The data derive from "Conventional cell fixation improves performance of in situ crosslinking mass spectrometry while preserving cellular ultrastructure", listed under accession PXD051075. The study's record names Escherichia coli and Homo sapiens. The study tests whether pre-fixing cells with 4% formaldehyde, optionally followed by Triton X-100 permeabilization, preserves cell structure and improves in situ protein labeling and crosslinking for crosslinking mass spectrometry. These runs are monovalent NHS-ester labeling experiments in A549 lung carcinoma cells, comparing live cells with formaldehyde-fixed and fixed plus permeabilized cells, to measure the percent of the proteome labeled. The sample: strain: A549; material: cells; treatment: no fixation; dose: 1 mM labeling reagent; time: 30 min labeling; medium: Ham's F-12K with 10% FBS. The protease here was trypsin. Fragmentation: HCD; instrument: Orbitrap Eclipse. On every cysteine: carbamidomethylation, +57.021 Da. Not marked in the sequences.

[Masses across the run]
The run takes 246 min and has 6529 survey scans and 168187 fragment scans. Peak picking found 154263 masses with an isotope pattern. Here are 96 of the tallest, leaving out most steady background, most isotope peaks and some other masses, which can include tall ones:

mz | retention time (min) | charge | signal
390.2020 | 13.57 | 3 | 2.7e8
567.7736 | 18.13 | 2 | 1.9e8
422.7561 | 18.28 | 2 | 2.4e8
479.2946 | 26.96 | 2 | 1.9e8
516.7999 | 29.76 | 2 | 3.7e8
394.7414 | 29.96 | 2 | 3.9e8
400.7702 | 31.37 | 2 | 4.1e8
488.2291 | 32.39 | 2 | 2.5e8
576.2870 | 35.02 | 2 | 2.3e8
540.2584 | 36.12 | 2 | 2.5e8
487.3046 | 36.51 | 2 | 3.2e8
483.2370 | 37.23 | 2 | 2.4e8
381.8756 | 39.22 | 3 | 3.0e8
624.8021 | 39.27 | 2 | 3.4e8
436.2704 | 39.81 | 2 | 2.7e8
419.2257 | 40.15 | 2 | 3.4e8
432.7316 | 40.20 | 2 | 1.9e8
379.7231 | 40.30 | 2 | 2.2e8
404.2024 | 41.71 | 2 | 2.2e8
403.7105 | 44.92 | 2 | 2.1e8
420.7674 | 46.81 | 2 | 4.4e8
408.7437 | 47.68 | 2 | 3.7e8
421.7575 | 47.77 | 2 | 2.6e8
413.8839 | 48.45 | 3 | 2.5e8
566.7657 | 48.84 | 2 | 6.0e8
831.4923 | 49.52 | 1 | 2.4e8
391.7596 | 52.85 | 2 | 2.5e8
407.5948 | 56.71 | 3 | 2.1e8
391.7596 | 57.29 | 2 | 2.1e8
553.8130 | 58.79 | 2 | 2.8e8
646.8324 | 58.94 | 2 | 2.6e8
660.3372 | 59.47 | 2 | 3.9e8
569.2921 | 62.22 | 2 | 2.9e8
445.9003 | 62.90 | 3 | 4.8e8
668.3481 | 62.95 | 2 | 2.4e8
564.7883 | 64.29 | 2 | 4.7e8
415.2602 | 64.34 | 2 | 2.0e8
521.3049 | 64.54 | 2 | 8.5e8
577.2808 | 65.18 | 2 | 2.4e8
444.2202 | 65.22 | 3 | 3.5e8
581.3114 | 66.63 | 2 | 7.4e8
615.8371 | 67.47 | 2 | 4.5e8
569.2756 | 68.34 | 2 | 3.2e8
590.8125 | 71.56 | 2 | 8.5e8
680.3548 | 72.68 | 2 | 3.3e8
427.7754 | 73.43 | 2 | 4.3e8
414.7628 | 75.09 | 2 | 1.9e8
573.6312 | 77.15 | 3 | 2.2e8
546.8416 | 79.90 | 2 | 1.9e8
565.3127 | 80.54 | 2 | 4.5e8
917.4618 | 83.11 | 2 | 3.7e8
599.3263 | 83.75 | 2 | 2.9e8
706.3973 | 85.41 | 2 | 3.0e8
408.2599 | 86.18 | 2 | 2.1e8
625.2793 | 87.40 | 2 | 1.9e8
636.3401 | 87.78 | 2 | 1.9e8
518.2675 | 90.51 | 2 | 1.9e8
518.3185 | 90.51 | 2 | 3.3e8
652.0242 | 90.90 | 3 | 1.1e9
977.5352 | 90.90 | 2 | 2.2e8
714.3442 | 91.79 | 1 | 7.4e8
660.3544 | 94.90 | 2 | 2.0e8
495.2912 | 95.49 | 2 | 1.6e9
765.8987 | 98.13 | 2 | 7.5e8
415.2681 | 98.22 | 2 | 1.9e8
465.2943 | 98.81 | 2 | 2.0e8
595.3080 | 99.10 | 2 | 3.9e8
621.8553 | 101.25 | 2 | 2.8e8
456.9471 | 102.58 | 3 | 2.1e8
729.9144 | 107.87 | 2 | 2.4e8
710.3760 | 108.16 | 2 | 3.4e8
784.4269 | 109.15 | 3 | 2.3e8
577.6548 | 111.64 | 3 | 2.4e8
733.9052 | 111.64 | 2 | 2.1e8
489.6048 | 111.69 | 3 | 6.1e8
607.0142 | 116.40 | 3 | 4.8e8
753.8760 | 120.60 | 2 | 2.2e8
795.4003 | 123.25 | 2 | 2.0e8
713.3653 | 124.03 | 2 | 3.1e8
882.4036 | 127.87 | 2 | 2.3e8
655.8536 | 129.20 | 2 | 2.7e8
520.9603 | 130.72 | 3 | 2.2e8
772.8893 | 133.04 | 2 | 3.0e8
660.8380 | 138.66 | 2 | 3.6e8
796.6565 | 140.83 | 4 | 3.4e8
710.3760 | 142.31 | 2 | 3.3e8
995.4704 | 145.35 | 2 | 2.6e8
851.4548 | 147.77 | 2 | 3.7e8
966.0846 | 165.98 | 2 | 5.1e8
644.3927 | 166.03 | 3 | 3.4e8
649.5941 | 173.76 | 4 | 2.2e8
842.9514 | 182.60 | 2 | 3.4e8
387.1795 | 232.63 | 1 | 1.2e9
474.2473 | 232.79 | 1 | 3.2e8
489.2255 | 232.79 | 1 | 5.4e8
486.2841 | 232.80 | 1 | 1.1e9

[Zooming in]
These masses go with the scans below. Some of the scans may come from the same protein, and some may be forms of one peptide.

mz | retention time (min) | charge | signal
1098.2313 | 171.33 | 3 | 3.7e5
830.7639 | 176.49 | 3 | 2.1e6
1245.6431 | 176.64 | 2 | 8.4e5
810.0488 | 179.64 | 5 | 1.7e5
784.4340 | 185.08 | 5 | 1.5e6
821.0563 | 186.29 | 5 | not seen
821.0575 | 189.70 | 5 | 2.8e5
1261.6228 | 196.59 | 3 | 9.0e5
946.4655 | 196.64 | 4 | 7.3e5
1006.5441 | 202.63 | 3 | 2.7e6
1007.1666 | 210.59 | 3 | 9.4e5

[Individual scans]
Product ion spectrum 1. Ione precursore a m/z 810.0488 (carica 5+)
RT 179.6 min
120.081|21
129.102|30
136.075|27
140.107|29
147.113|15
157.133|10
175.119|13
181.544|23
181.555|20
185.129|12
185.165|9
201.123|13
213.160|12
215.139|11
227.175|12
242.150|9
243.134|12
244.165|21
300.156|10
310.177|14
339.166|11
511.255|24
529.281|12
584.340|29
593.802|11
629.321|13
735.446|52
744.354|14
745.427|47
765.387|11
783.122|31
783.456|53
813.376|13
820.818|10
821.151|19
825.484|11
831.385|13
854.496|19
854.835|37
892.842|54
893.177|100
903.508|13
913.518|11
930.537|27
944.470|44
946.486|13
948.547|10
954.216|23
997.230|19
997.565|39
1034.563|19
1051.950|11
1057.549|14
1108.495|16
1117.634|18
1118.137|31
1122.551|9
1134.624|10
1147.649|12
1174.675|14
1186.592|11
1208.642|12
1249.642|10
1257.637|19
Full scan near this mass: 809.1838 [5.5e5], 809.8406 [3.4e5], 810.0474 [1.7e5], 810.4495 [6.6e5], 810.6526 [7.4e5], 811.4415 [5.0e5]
Matched peaks: y1 147.113; y2 310.177; y12^2+ 735.446; y19^2+ 1117.634; y19^3+ 745.427; y20^3+ 783.122; y21^3+ 820.818; y22^3+ 854.496; y23^3+ 892.842; y24^3+ 930.537; y25^3+ 954.216; y26^3+ 997.230; b8 744.354; b9 831.385; b10 944.470; b11 1057.549; b11^2+ 529.281; b12 1186.592; b12^2+ 593.802; b13 1257.637; b13^2+ 629.321; y1-18 129.102; b9-18 813.376; int(AL-28) 157.133; int(AL) 185.129; int(SL) 201.123; int(TI) 215.139; int(LL) 227.175; int(LQ) 242.150; int(LE) 243.134; int(ALD) 300.156; Y immonium 136.075; y20^3+ 13C 783.456; y21^3+ 13C 821.151; y22^3+ 13C 854.835; y23^3+ 13C 893.177; y26^3+ 13C 997.565; y19^2+ 13C 1118.137
Candidate: KEGN[Deamidated]ASGVSLLEALDTILPPTRPTDKPLRLPLQDVYK (0.80)
From: Elongation factor 1-alpha 2 (EEF1A2, Q05639), if the peptide is right

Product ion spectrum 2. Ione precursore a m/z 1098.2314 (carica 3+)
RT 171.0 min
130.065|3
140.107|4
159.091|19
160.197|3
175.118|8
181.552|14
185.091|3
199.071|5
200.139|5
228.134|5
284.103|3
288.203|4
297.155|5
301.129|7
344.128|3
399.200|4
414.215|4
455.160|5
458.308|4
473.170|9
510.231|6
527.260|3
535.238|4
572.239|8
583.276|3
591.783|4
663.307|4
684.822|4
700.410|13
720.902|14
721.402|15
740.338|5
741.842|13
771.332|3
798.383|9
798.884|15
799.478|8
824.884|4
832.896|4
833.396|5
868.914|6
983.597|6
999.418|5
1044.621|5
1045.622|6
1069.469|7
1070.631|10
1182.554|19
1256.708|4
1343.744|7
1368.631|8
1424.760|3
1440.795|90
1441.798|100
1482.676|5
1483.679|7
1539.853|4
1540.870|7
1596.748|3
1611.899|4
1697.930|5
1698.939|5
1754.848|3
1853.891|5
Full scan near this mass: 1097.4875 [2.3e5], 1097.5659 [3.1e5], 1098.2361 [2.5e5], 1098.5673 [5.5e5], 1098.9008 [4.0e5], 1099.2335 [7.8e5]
Matched peaks: y1 175.118; y2 288.203; y4 458.308; y6 700.410; y7 799.478; y8 983.597; y9 1070.631; y10 1256.708; y11 1343.744; y12 1440.795; y12^2+ 720.902; y13 1539.853; y15 1697.930; b7 740.338; b10 1069.469; b10^2+ 535.238; b11 1182.554; b11^2+ 591.783; b12 1368.631; b12^2+ 684.822; b13 1482.676; b13^2+ 741.842; b14^2+ 798.383; b15-18^2+ 832.896; a3 228.134; int(PS) 185.091; int(WN) 301.129; int(VNQG) 399.200; int(LWN) 414.215; W immonium 159.091; y12^2+ 13C 721.402; b14^2+ 13C 798.884; b15-18^2+ 13C 833.396; y12 13C 1441.798; b13 13C 1483.679; y15 13C 1698.939
Candidate: TGPFAEHSNQLWNISAVPSWSK[Propionyl]VNQGLIR (0.90)
From: Serine/threonine-protein phosphatase 2A activator (PTPA, Q15257)

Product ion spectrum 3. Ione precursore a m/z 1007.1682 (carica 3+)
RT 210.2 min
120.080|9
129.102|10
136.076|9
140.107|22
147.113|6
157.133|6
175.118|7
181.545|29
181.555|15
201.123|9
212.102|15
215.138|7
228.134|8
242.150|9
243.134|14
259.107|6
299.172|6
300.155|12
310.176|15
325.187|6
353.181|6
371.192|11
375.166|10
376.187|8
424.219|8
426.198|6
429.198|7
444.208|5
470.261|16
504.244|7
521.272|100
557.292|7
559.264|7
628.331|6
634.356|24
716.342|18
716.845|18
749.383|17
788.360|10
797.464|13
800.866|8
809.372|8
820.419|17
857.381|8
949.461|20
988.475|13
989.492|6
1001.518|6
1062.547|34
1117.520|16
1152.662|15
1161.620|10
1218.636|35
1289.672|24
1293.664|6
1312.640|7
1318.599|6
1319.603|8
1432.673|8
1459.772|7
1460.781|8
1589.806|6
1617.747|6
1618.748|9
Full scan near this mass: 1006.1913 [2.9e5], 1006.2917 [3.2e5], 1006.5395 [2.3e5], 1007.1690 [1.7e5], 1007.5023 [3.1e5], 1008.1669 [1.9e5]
Matched peaks: y1 147.113; y2 310.176; y3 424.219; y4 521.272; y5 634.356; y6 749.383; y7 820.419; y8 949.461; y9 1062.547; y10 1161.620; y11 1218.636; y12 1289.672; y14 1459.772; b4 470.261; b5 557.292; b6 628.331; b7 788.360; b9 988.475; b10 1117.520; b10^2+ 559.264; b12 1318.599; b13^2+ 716.342; b15 1617.747; b15^2+ 809.372; y4-17 504.244; b8-18 857.381; b8-18^2+ 429.198; b15-17^2+ 800.866; a2 129.102; int(SL) 201.123; int(PN) 212.102; int(LE-28) 215.138; int(NL) 228.134; int(GLA) 242.150; int(LE) 243.134; int(GLAG) 299.172; int(LEG) 300.155; int(LPN) 325.187; int(GEK[Propionyl]-18) 353.181; int(GEK[Propionyl]) 371.192; int(PNY) 375.166; int(LESN) 444.208; Y immonium 136.076; b13^2+ 13C 716.845; b12 13C 1319.603; y14 13C 1460.781; b15 13C 1618.748
Candidate: VGEK[Propionyl]SACSLESNLEGLAGVLEADLPNYK (0.75)
From: Nuclear cap-binding protein subunit 1 (NCBP1, Q09161), if the peptide is right

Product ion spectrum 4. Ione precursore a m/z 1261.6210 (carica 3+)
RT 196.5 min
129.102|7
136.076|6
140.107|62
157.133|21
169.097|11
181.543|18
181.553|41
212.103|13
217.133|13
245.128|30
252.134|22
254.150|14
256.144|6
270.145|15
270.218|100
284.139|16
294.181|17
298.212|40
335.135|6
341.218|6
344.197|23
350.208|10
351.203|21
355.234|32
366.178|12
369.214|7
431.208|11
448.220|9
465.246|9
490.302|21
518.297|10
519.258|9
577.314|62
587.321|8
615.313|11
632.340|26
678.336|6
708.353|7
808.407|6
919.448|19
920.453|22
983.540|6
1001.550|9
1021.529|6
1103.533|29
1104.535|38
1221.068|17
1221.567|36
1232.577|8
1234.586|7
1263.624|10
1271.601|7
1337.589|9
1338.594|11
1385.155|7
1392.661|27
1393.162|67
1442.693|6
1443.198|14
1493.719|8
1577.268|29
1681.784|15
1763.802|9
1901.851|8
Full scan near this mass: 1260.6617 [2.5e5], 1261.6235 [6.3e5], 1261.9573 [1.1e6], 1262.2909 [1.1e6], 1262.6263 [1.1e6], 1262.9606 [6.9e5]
Matched peaks: y2 294.181; y4 577.314; y5 708.353; y7 919.448; y9 1103.533; y10 1232.577; b2 298.212; b3 355.234; b4 518.297; b5 632.340; y1-18 129.102; b5-17 615.313; a1 157.133; a2 270.218; a4 490.302; int(PAT-18) 252.134; int(PAT) 270.145; int(GYN) 335.135; int(VPF) 344.197; int(PATV) 369.214; int(PWF) 431.208; int(IGYN) 448.220; int(PISGWH) 678.336; Y immonium 136.076; y9 13C 1104.535
Candidate: K[Propionyl]IGYNPATVPFVPISGWHGDNMLEPSPNMPWFK (0.40)
From: Elongation factor 1-alpha 2 (EEF1A2, Q05639), if the peptide is right

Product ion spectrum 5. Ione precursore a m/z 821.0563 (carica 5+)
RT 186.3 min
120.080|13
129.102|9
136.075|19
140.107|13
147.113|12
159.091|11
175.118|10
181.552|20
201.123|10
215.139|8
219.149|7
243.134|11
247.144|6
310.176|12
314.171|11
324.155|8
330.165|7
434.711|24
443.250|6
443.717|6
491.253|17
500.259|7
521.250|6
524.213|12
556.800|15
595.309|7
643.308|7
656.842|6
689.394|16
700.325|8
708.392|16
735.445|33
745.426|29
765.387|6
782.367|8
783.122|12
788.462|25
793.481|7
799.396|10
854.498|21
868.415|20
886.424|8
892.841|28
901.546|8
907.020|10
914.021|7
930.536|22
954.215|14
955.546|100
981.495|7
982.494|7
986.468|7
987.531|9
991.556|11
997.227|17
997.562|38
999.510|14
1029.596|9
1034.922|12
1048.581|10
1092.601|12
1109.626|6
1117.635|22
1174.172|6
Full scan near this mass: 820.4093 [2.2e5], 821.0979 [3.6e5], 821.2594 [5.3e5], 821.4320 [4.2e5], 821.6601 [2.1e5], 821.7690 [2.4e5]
Matched peaks: y1 147.113; y2 310.176; y12^2+ 735.445; y19^2+ 1117.635; y19^3+ 745.426; y20^2+ 1174.172; y20^3+ 783.122; y22^3+ 854.498; y23^3+ 892.841; y24^3+ 930.536; y25^3+ 954.215; y26^3+ 997.227; y27^3+ 1034.922; b2 314.171; b6 643.308; b7 700.325; b8 799.396; b9 886.424; b9^2+ 443.717; b10 999.510; b10^2+ 500.259; b11^2+ 556.800; b13^2+ 656.842; y1-18 129.102; b8-17 782.367; b9-18 868.415; b9-18^2+ 434.711; b10-18 981.495; b10-18^2+ 491.253; int(SL) 201.123; int(TI) 215.139; int(LE) 243.134; int(LDT) 330.165; int(SLLE) 443.250; Y immonium 136.075; b10-18 13C 982.494; y26^3+ 13C 997.562
Candidate: [Propionyl]-KEGNASGVSLLEALDTILPPTRPTDKPLRLPLQDVYK (0.20); alternatively K[Propionyl]EGNASGVSLLEALDTILPPTRPTDKPLRLPLQDVYK (0.10)
From: Elongation factor 1-alpha 2 (EEF1A2, Q05639), if the peptide is right

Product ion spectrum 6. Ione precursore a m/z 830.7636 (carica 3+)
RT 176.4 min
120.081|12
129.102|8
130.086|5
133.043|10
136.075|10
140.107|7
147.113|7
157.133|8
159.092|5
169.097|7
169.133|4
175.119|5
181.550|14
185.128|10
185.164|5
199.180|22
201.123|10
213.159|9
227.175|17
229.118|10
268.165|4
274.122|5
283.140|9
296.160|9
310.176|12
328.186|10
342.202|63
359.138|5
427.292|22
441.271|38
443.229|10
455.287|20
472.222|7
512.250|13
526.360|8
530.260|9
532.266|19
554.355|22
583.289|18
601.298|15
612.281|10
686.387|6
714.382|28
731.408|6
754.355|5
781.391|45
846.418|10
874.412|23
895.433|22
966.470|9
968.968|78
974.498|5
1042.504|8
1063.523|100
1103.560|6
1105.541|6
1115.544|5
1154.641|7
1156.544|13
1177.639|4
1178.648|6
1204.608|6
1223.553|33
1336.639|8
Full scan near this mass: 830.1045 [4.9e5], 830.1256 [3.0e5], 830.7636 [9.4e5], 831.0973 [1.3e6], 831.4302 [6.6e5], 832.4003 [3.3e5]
Matched peaks: y1 147.113; y2 310.176; y4 583.289; y6 781.391; y7 895.433; y8 966.470; y9 1063.523; y9^2+ 532.266; y10 1223.553; y10^2+ 612.281; y11 1336.639; y17^2+ 968.968; b2 227.175; b3 342.202; b4 455.287; b5 554.355; b11 1154.641; y1-18 129.102; y1-17 130.086; a2 199.180; a4 427.292; a5 526.360; int(AL-28) 157.133; int(PA) 169.097; int(AL) 185.128; int(IV-28) 185.164; int(LD-28) 201.123; int(IV) 213.159; int(LD) 229.118; int(LC) 274.122; int(PAN) 283.140; int(PPT) 296.160; int(DIV) 328.186; int(PTC) 359.138; int(LDIV) 441.271; int(PPTF) 443.229; int(PTCI) 472.222; int(PPTFS) 530.260; int(PPTFSA) 601.298; F immonium 120.081; C(cam) immonium 133.043; Y immonium 136.075
Candidate: ILDIVPPTFSALCPANPTCIYK (0.99)
From: Nuclear cap-binding protein subunit 1 (NCBP1, Q09161)

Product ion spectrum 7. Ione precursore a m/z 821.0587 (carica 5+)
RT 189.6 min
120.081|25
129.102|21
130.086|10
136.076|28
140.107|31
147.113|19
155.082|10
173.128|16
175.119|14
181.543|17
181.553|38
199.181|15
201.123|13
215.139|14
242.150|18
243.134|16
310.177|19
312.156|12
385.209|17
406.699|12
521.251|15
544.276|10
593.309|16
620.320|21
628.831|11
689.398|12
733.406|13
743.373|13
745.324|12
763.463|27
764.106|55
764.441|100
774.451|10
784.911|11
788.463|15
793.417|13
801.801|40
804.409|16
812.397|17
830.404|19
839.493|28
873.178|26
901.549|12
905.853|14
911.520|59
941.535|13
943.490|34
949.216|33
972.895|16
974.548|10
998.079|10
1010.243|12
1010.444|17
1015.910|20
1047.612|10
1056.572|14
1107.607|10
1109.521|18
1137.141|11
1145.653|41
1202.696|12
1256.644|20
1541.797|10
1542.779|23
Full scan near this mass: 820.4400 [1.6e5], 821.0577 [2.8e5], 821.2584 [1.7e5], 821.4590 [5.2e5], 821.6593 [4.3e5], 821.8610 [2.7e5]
Matched peaks: y1 147.113; y2 310.177; y12^2+ 763.463; y16^2+ 998.079; y19^2+ 1145.653; y19^3+ 764.106; y20^3+ 801.801; y21^3+ 839.493; y22^3+ 873.178; y23^3+ 911.520; y24^3+ 949.216; y25^3+ 972.895; y26^3+ 1015.910; b8 743.373; b9 830.404; b10 943.490; b11 1056.572; b12^2+ 593.309; b13 1256.644; b13^2+ 628.831; b16^2+ 793.417; y1-18 129.102; y1-17 130.086; y19-17^2+ 1137.141; b9-18 812.397; b9-18^2+ 406.699; b13-17^2+ 620.320; int(SL-28) 173.128; int(SL) 201.123; int(TI) 215.139; int(LQ) 242.150; int(LE) 243.134; Y immonium 136.076; y19^3+ 13C 764.441
Candidate: KEGNASGVSLLEALDTILPPTRPTDK[Propionyl]PLRLPLQDVYK (0.35)
From: Elongation factor 1-alpha 2 (EEF1A2, Q05639), if the peptide is right

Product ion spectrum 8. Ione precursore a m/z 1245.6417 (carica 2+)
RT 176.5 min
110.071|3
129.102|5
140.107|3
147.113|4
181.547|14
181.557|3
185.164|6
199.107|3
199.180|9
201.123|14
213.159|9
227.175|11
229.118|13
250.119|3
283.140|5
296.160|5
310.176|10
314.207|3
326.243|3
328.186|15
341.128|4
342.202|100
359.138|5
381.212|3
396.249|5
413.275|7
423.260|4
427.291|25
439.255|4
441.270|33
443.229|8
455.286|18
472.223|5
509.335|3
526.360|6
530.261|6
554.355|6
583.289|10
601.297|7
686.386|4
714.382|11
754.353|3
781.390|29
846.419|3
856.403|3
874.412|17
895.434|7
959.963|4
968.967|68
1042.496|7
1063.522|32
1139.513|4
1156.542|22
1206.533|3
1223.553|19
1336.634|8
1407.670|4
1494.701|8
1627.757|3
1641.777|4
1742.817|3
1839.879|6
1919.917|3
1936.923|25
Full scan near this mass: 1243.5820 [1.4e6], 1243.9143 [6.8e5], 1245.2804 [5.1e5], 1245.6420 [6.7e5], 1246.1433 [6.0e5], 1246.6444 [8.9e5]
Same neutral mass as scan 6, in a different charge state and at about the same time. Recurring here: scan 6's y2, y4, y6, y7, y9, y10, y11 and y17^2+.
Matched peaks: y1 147.113; y2 310.176; y3 423.260; y4 583.289; y6 781.390; y7 895.434; y9 1063.522; y10 1223.553; y11 1336.634; y12 1407.670; y13 1494.701; y14 1641.777; y15 1742.817; y16 1839.879; y17 1936.923; y17^2+ 968.967; b2 227.175; b3 342.202; b4 455.286; b5 554.355; y1-18 129.102; y10-17 1206.533; y17-18^2+ 959.963; a2 199.180; a3 314.207; a4 427.291; a5 526.360; int(IV-28) 185.164; int(PT) 199.107; int(LD-28) 201.123; int(IV) 213.159; int(LD) 229.118; int(PAN) 283.140; int(PPT) 296.160; int(DIV) 328.186; int(PTC-18) 341.128; int(PTC) 359.138; int(LDIV) 441.270; int(PPTF) 443.229; int(PTCI) 472.223; int(PPTFS) 530.261; int(PPTFSA) 601.297
Candidate: ILDIVPPTFSALCPANPTCIYK (0.99)
From: Nuclear cap-binding protein subunit 1 (NCBP1, Q09161)

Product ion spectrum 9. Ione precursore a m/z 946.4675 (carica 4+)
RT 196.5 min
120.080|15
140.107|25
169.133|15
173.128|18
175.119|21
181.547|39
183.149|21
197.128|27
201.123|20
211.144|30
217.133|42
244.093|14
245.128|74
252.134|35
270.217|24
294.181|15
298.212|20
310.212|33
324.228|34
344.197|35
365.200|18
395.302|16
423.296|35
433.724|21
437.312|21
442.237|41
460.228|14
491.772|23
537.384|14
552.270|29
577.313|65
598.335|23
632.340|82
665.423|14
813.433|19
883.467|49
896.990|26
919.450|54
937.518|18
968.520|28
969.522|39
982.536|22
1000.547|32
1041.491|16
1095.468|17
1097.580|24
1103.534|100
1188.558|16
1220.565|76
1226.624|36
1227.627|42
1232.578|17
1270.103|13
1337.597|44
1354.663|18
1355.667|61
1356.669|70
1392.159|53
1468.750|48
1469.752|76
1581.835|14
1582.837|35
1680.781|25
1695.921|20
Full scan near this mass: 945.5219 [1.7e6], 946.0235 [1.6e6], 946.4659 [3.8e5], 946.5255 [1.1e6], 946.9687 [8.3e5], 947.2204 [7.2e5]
Matched peaks: y2 294.181; y4 577.313; y7 919.450; y7^2+ 460.228; y9 1103.534; y9^2+ 552.270; y10 1232.578; y21^2+ 1220.565; y22^2+ 1270.103; y24^2+ 1392.159; b2 298.212; b5 632.340; b6^2+ 365.200; b9 1000.547; b8-18 883.467; b8-18^2+ 442.237; b9-18 982.536; b9-18^2+ 491.772; a2 270.217; int(VPI) 310.212; int(VPF) 344.197; F immonium 120.080
Candidate: K[Propionyl]IGYNPATVPFVPISGWHGDNMLEPSPNMPWFK (0.35)
From: Elongation factor 1-alpha 2 (EEF1A2, Q05639), if the peptide is right

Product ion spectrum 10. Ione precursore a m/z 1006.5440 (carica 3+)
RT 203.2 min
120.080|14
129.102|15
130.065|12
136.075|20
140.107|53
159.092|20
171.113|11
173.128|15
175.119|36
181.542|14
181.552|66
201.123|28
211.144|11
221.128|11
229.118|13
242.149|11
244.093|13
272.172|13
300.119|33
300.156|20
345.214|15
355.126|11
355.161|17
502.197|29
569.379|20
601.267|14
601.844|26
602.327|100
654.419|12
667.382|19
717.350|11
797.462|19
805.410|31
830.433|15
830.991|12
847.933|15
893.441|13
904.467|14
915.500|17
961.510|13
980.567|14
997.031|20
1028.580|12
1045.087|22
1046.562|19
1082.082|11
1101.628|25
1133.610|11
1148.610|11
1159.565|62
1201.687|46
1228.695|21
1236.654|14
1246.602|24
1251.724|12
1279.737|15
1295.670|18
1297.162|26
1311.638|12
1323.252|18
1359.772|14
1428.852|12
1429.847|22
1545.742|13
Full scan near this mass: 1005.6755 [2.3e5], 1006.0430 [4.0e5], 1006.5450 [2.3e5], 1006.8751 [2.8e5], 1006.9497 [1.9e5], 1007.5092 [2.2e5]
Matched peaks: y1 175.119; y4 569.379; y11^2+ 667.382; y14^2+ 830.991; y17^2+ 980.567; y18^2+ 1045.087; y19^2+ 1101.628; y21^2+ 1201.687; y23^2+ 1279.737; y24^2+ 1323.252; b4-18 355.126
Candidate: EGN[Deamidated]ASGVSLLEALDTILPPTRPTDK[Propionyl]PLR (0.40)
From: Elongation factor 1-alpha 2 (EEF1A2, Q05639), if the peptide is right

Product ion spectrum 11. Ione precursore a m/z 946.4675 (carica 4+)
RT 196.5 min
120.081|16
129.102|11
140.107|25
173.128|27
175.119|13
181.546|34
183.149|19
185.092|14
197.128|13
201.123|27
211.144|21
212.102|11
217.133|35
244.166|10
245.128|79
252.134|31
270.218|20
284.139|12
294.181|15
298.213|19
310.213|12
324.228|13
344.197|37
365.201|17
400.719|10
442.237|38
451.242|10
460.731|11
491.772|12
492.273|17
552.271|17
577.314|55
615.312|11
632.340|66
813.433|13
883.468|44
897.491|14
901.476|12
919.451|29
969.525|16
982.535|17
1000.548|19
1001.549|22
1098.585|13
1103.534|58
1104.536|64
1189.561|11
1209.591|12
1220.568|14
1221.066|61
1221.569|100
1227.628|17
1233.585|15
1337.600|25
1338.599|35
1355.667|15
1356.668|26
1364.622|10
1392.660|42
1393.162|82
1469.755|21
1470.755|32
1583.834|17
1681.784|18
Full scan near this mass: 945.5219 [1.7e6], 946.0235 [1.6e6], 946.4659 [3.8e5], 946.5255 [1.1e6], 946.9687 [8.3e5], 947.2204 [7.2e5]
Matched peaks: y2 294.181; y4 577.314; y7 919.451; y9 1103.534; y9^2+ 552.271; y21^2+ 1220.568; b2 298.213; b5 632.340; b6^2+ 365.201; b7^2+ 400.719; b8 901.476; b8^2+ 451.242; b9 1000.548; y1-18 129.102; b5-17 615.312; b8-18 883.468; b8-18^2+ 442.237; b9-18 982.535; b9-18^2+ 491.772; a2 270.218; int(VPI) 310.213; int(VPF) 344.197; F immonium 120.081; b9 13C 1001.549; y9 13C 1104.536
Candidate: K[Propionyl]IGYNPATVPFVPISGWHGDNMLEPSPNMPWFK (0.35)
From: Elongation factor 1-alpha 2 (EEF1A2, Q05639), if the peptide is right

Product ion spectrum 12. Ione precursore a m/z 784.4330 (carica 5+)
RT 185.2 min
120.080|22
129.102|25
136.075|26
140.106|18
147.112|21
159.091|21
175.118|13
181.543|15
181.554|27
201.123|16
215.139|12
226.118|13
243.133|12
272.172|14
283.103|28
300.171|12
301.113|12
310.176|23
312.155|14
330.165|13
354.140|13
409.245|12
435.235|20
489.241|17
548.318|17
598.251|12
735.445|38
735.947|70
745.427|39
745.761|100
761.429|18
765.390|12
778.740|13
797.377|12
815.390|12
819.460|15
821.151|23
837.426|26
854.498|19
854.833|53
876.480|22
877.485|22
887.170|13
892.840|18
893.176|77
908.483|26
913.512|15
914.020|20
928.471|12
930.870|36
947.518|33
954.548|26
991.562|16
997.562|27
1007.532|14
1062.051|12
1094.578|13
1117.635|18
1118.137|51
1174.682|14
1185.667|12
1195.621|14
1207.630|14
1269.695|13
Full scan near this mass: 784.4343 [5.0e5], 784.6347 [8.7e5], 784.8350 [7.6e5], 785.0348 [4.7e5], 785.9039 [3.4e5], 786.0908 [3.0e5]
Matched peaks: y1 147.112; y2 310.176; y3 409.245; y12^2+ 735.445; y19^2+ 1117.635; y19^3+ 745.427; y22^3+ 854.498; y23^3+ 892.840; b3 301.113; b9 815.390; b10 928.471; y1-18 129.102; b3-18 283.103; b4-18 354.140; b7-17 598.251; b9-18 797.377; int(LDT-18) 312.155; int(LDT) 330.165; Y immonium 136.075; y12^2+ 13C 735.947; y19^3+ 13C 745.761; y22^3+ 13C 854.833; y23^3+ 13C 893.176; y19^2+ 13C 1118.137
Candidate: EGNASGVSLLEALDTILPPTRPTDKPLRLPLQDVYK via the M+1 peak (0.45); alternatively EGNASGVSLLEALDTILPPTRPTDKPLRLPLQ[Deamidated]DVYK (0.30)
From: Elongation factor 1-alpha 2 (EEF1A2, Q05639), if the peptide is right

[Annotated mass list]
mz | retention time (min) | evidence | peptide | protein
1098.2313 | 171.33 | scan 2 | TGPFAEHSNQLWNISAVPSWSK[Propionyl]VNQGLIR | PTPA
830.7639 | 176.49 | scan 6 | ILDIVPPTFSALCPANPTCIYK | NCBP1
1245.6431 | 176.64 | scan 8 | ILDIVPPTFSALCPANPTCIYK | NCBP1
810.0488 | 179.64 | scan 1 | KEGN[Deamidated]ASGVSLLEALDTILPPTRPTDKPLRLPLQDVYK (uncertain) | EEF1A2, if the peptide is right
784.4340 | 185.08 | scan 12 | EGNASGVSLLEALDTILPPTRPTDKPLRLPLQDVYK via the M+1 peak (only a guess) | EEF1A2, if the peptide is right
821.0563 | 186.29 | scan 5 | [Propionyl]-KEGNASGVSLLEALDTILPPTRPTDKPLRLPLQDVYK (only a guess) | EEF1A2, if the peptide is right
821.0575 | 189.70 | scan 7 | KEGNASGVSLLEALDTILPPTRPTDK[Propionyl]PLRLPLQDVYK (only a guess) | EEF1A2, if the peptide is right
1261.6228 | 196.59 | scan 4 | K[Propionyl]IGYNPATVPFVPISGWHGDNMLEPSPNMPWFK (only a guess) | EEF1A2, if the peptide is right
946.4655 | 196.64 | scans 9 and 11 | K[Propionyl]IGYNPATVPFVPISGWHGDNMLEPSPNMPWFK (only a guess) | EEF1A2, if the peptide is right
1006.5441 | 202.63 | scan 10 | EGN[Deamidated]ASGVSLLEALDTILPPTRPTDK[Propionyl]PLR (only a guess) | EEF1A2, if the peptide is right
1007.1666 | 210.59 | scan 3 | VGEK[Propionyl]SACSLESNLEGLAGVLEADLPNYK (uncertain) | NCBP1, if the peptide is right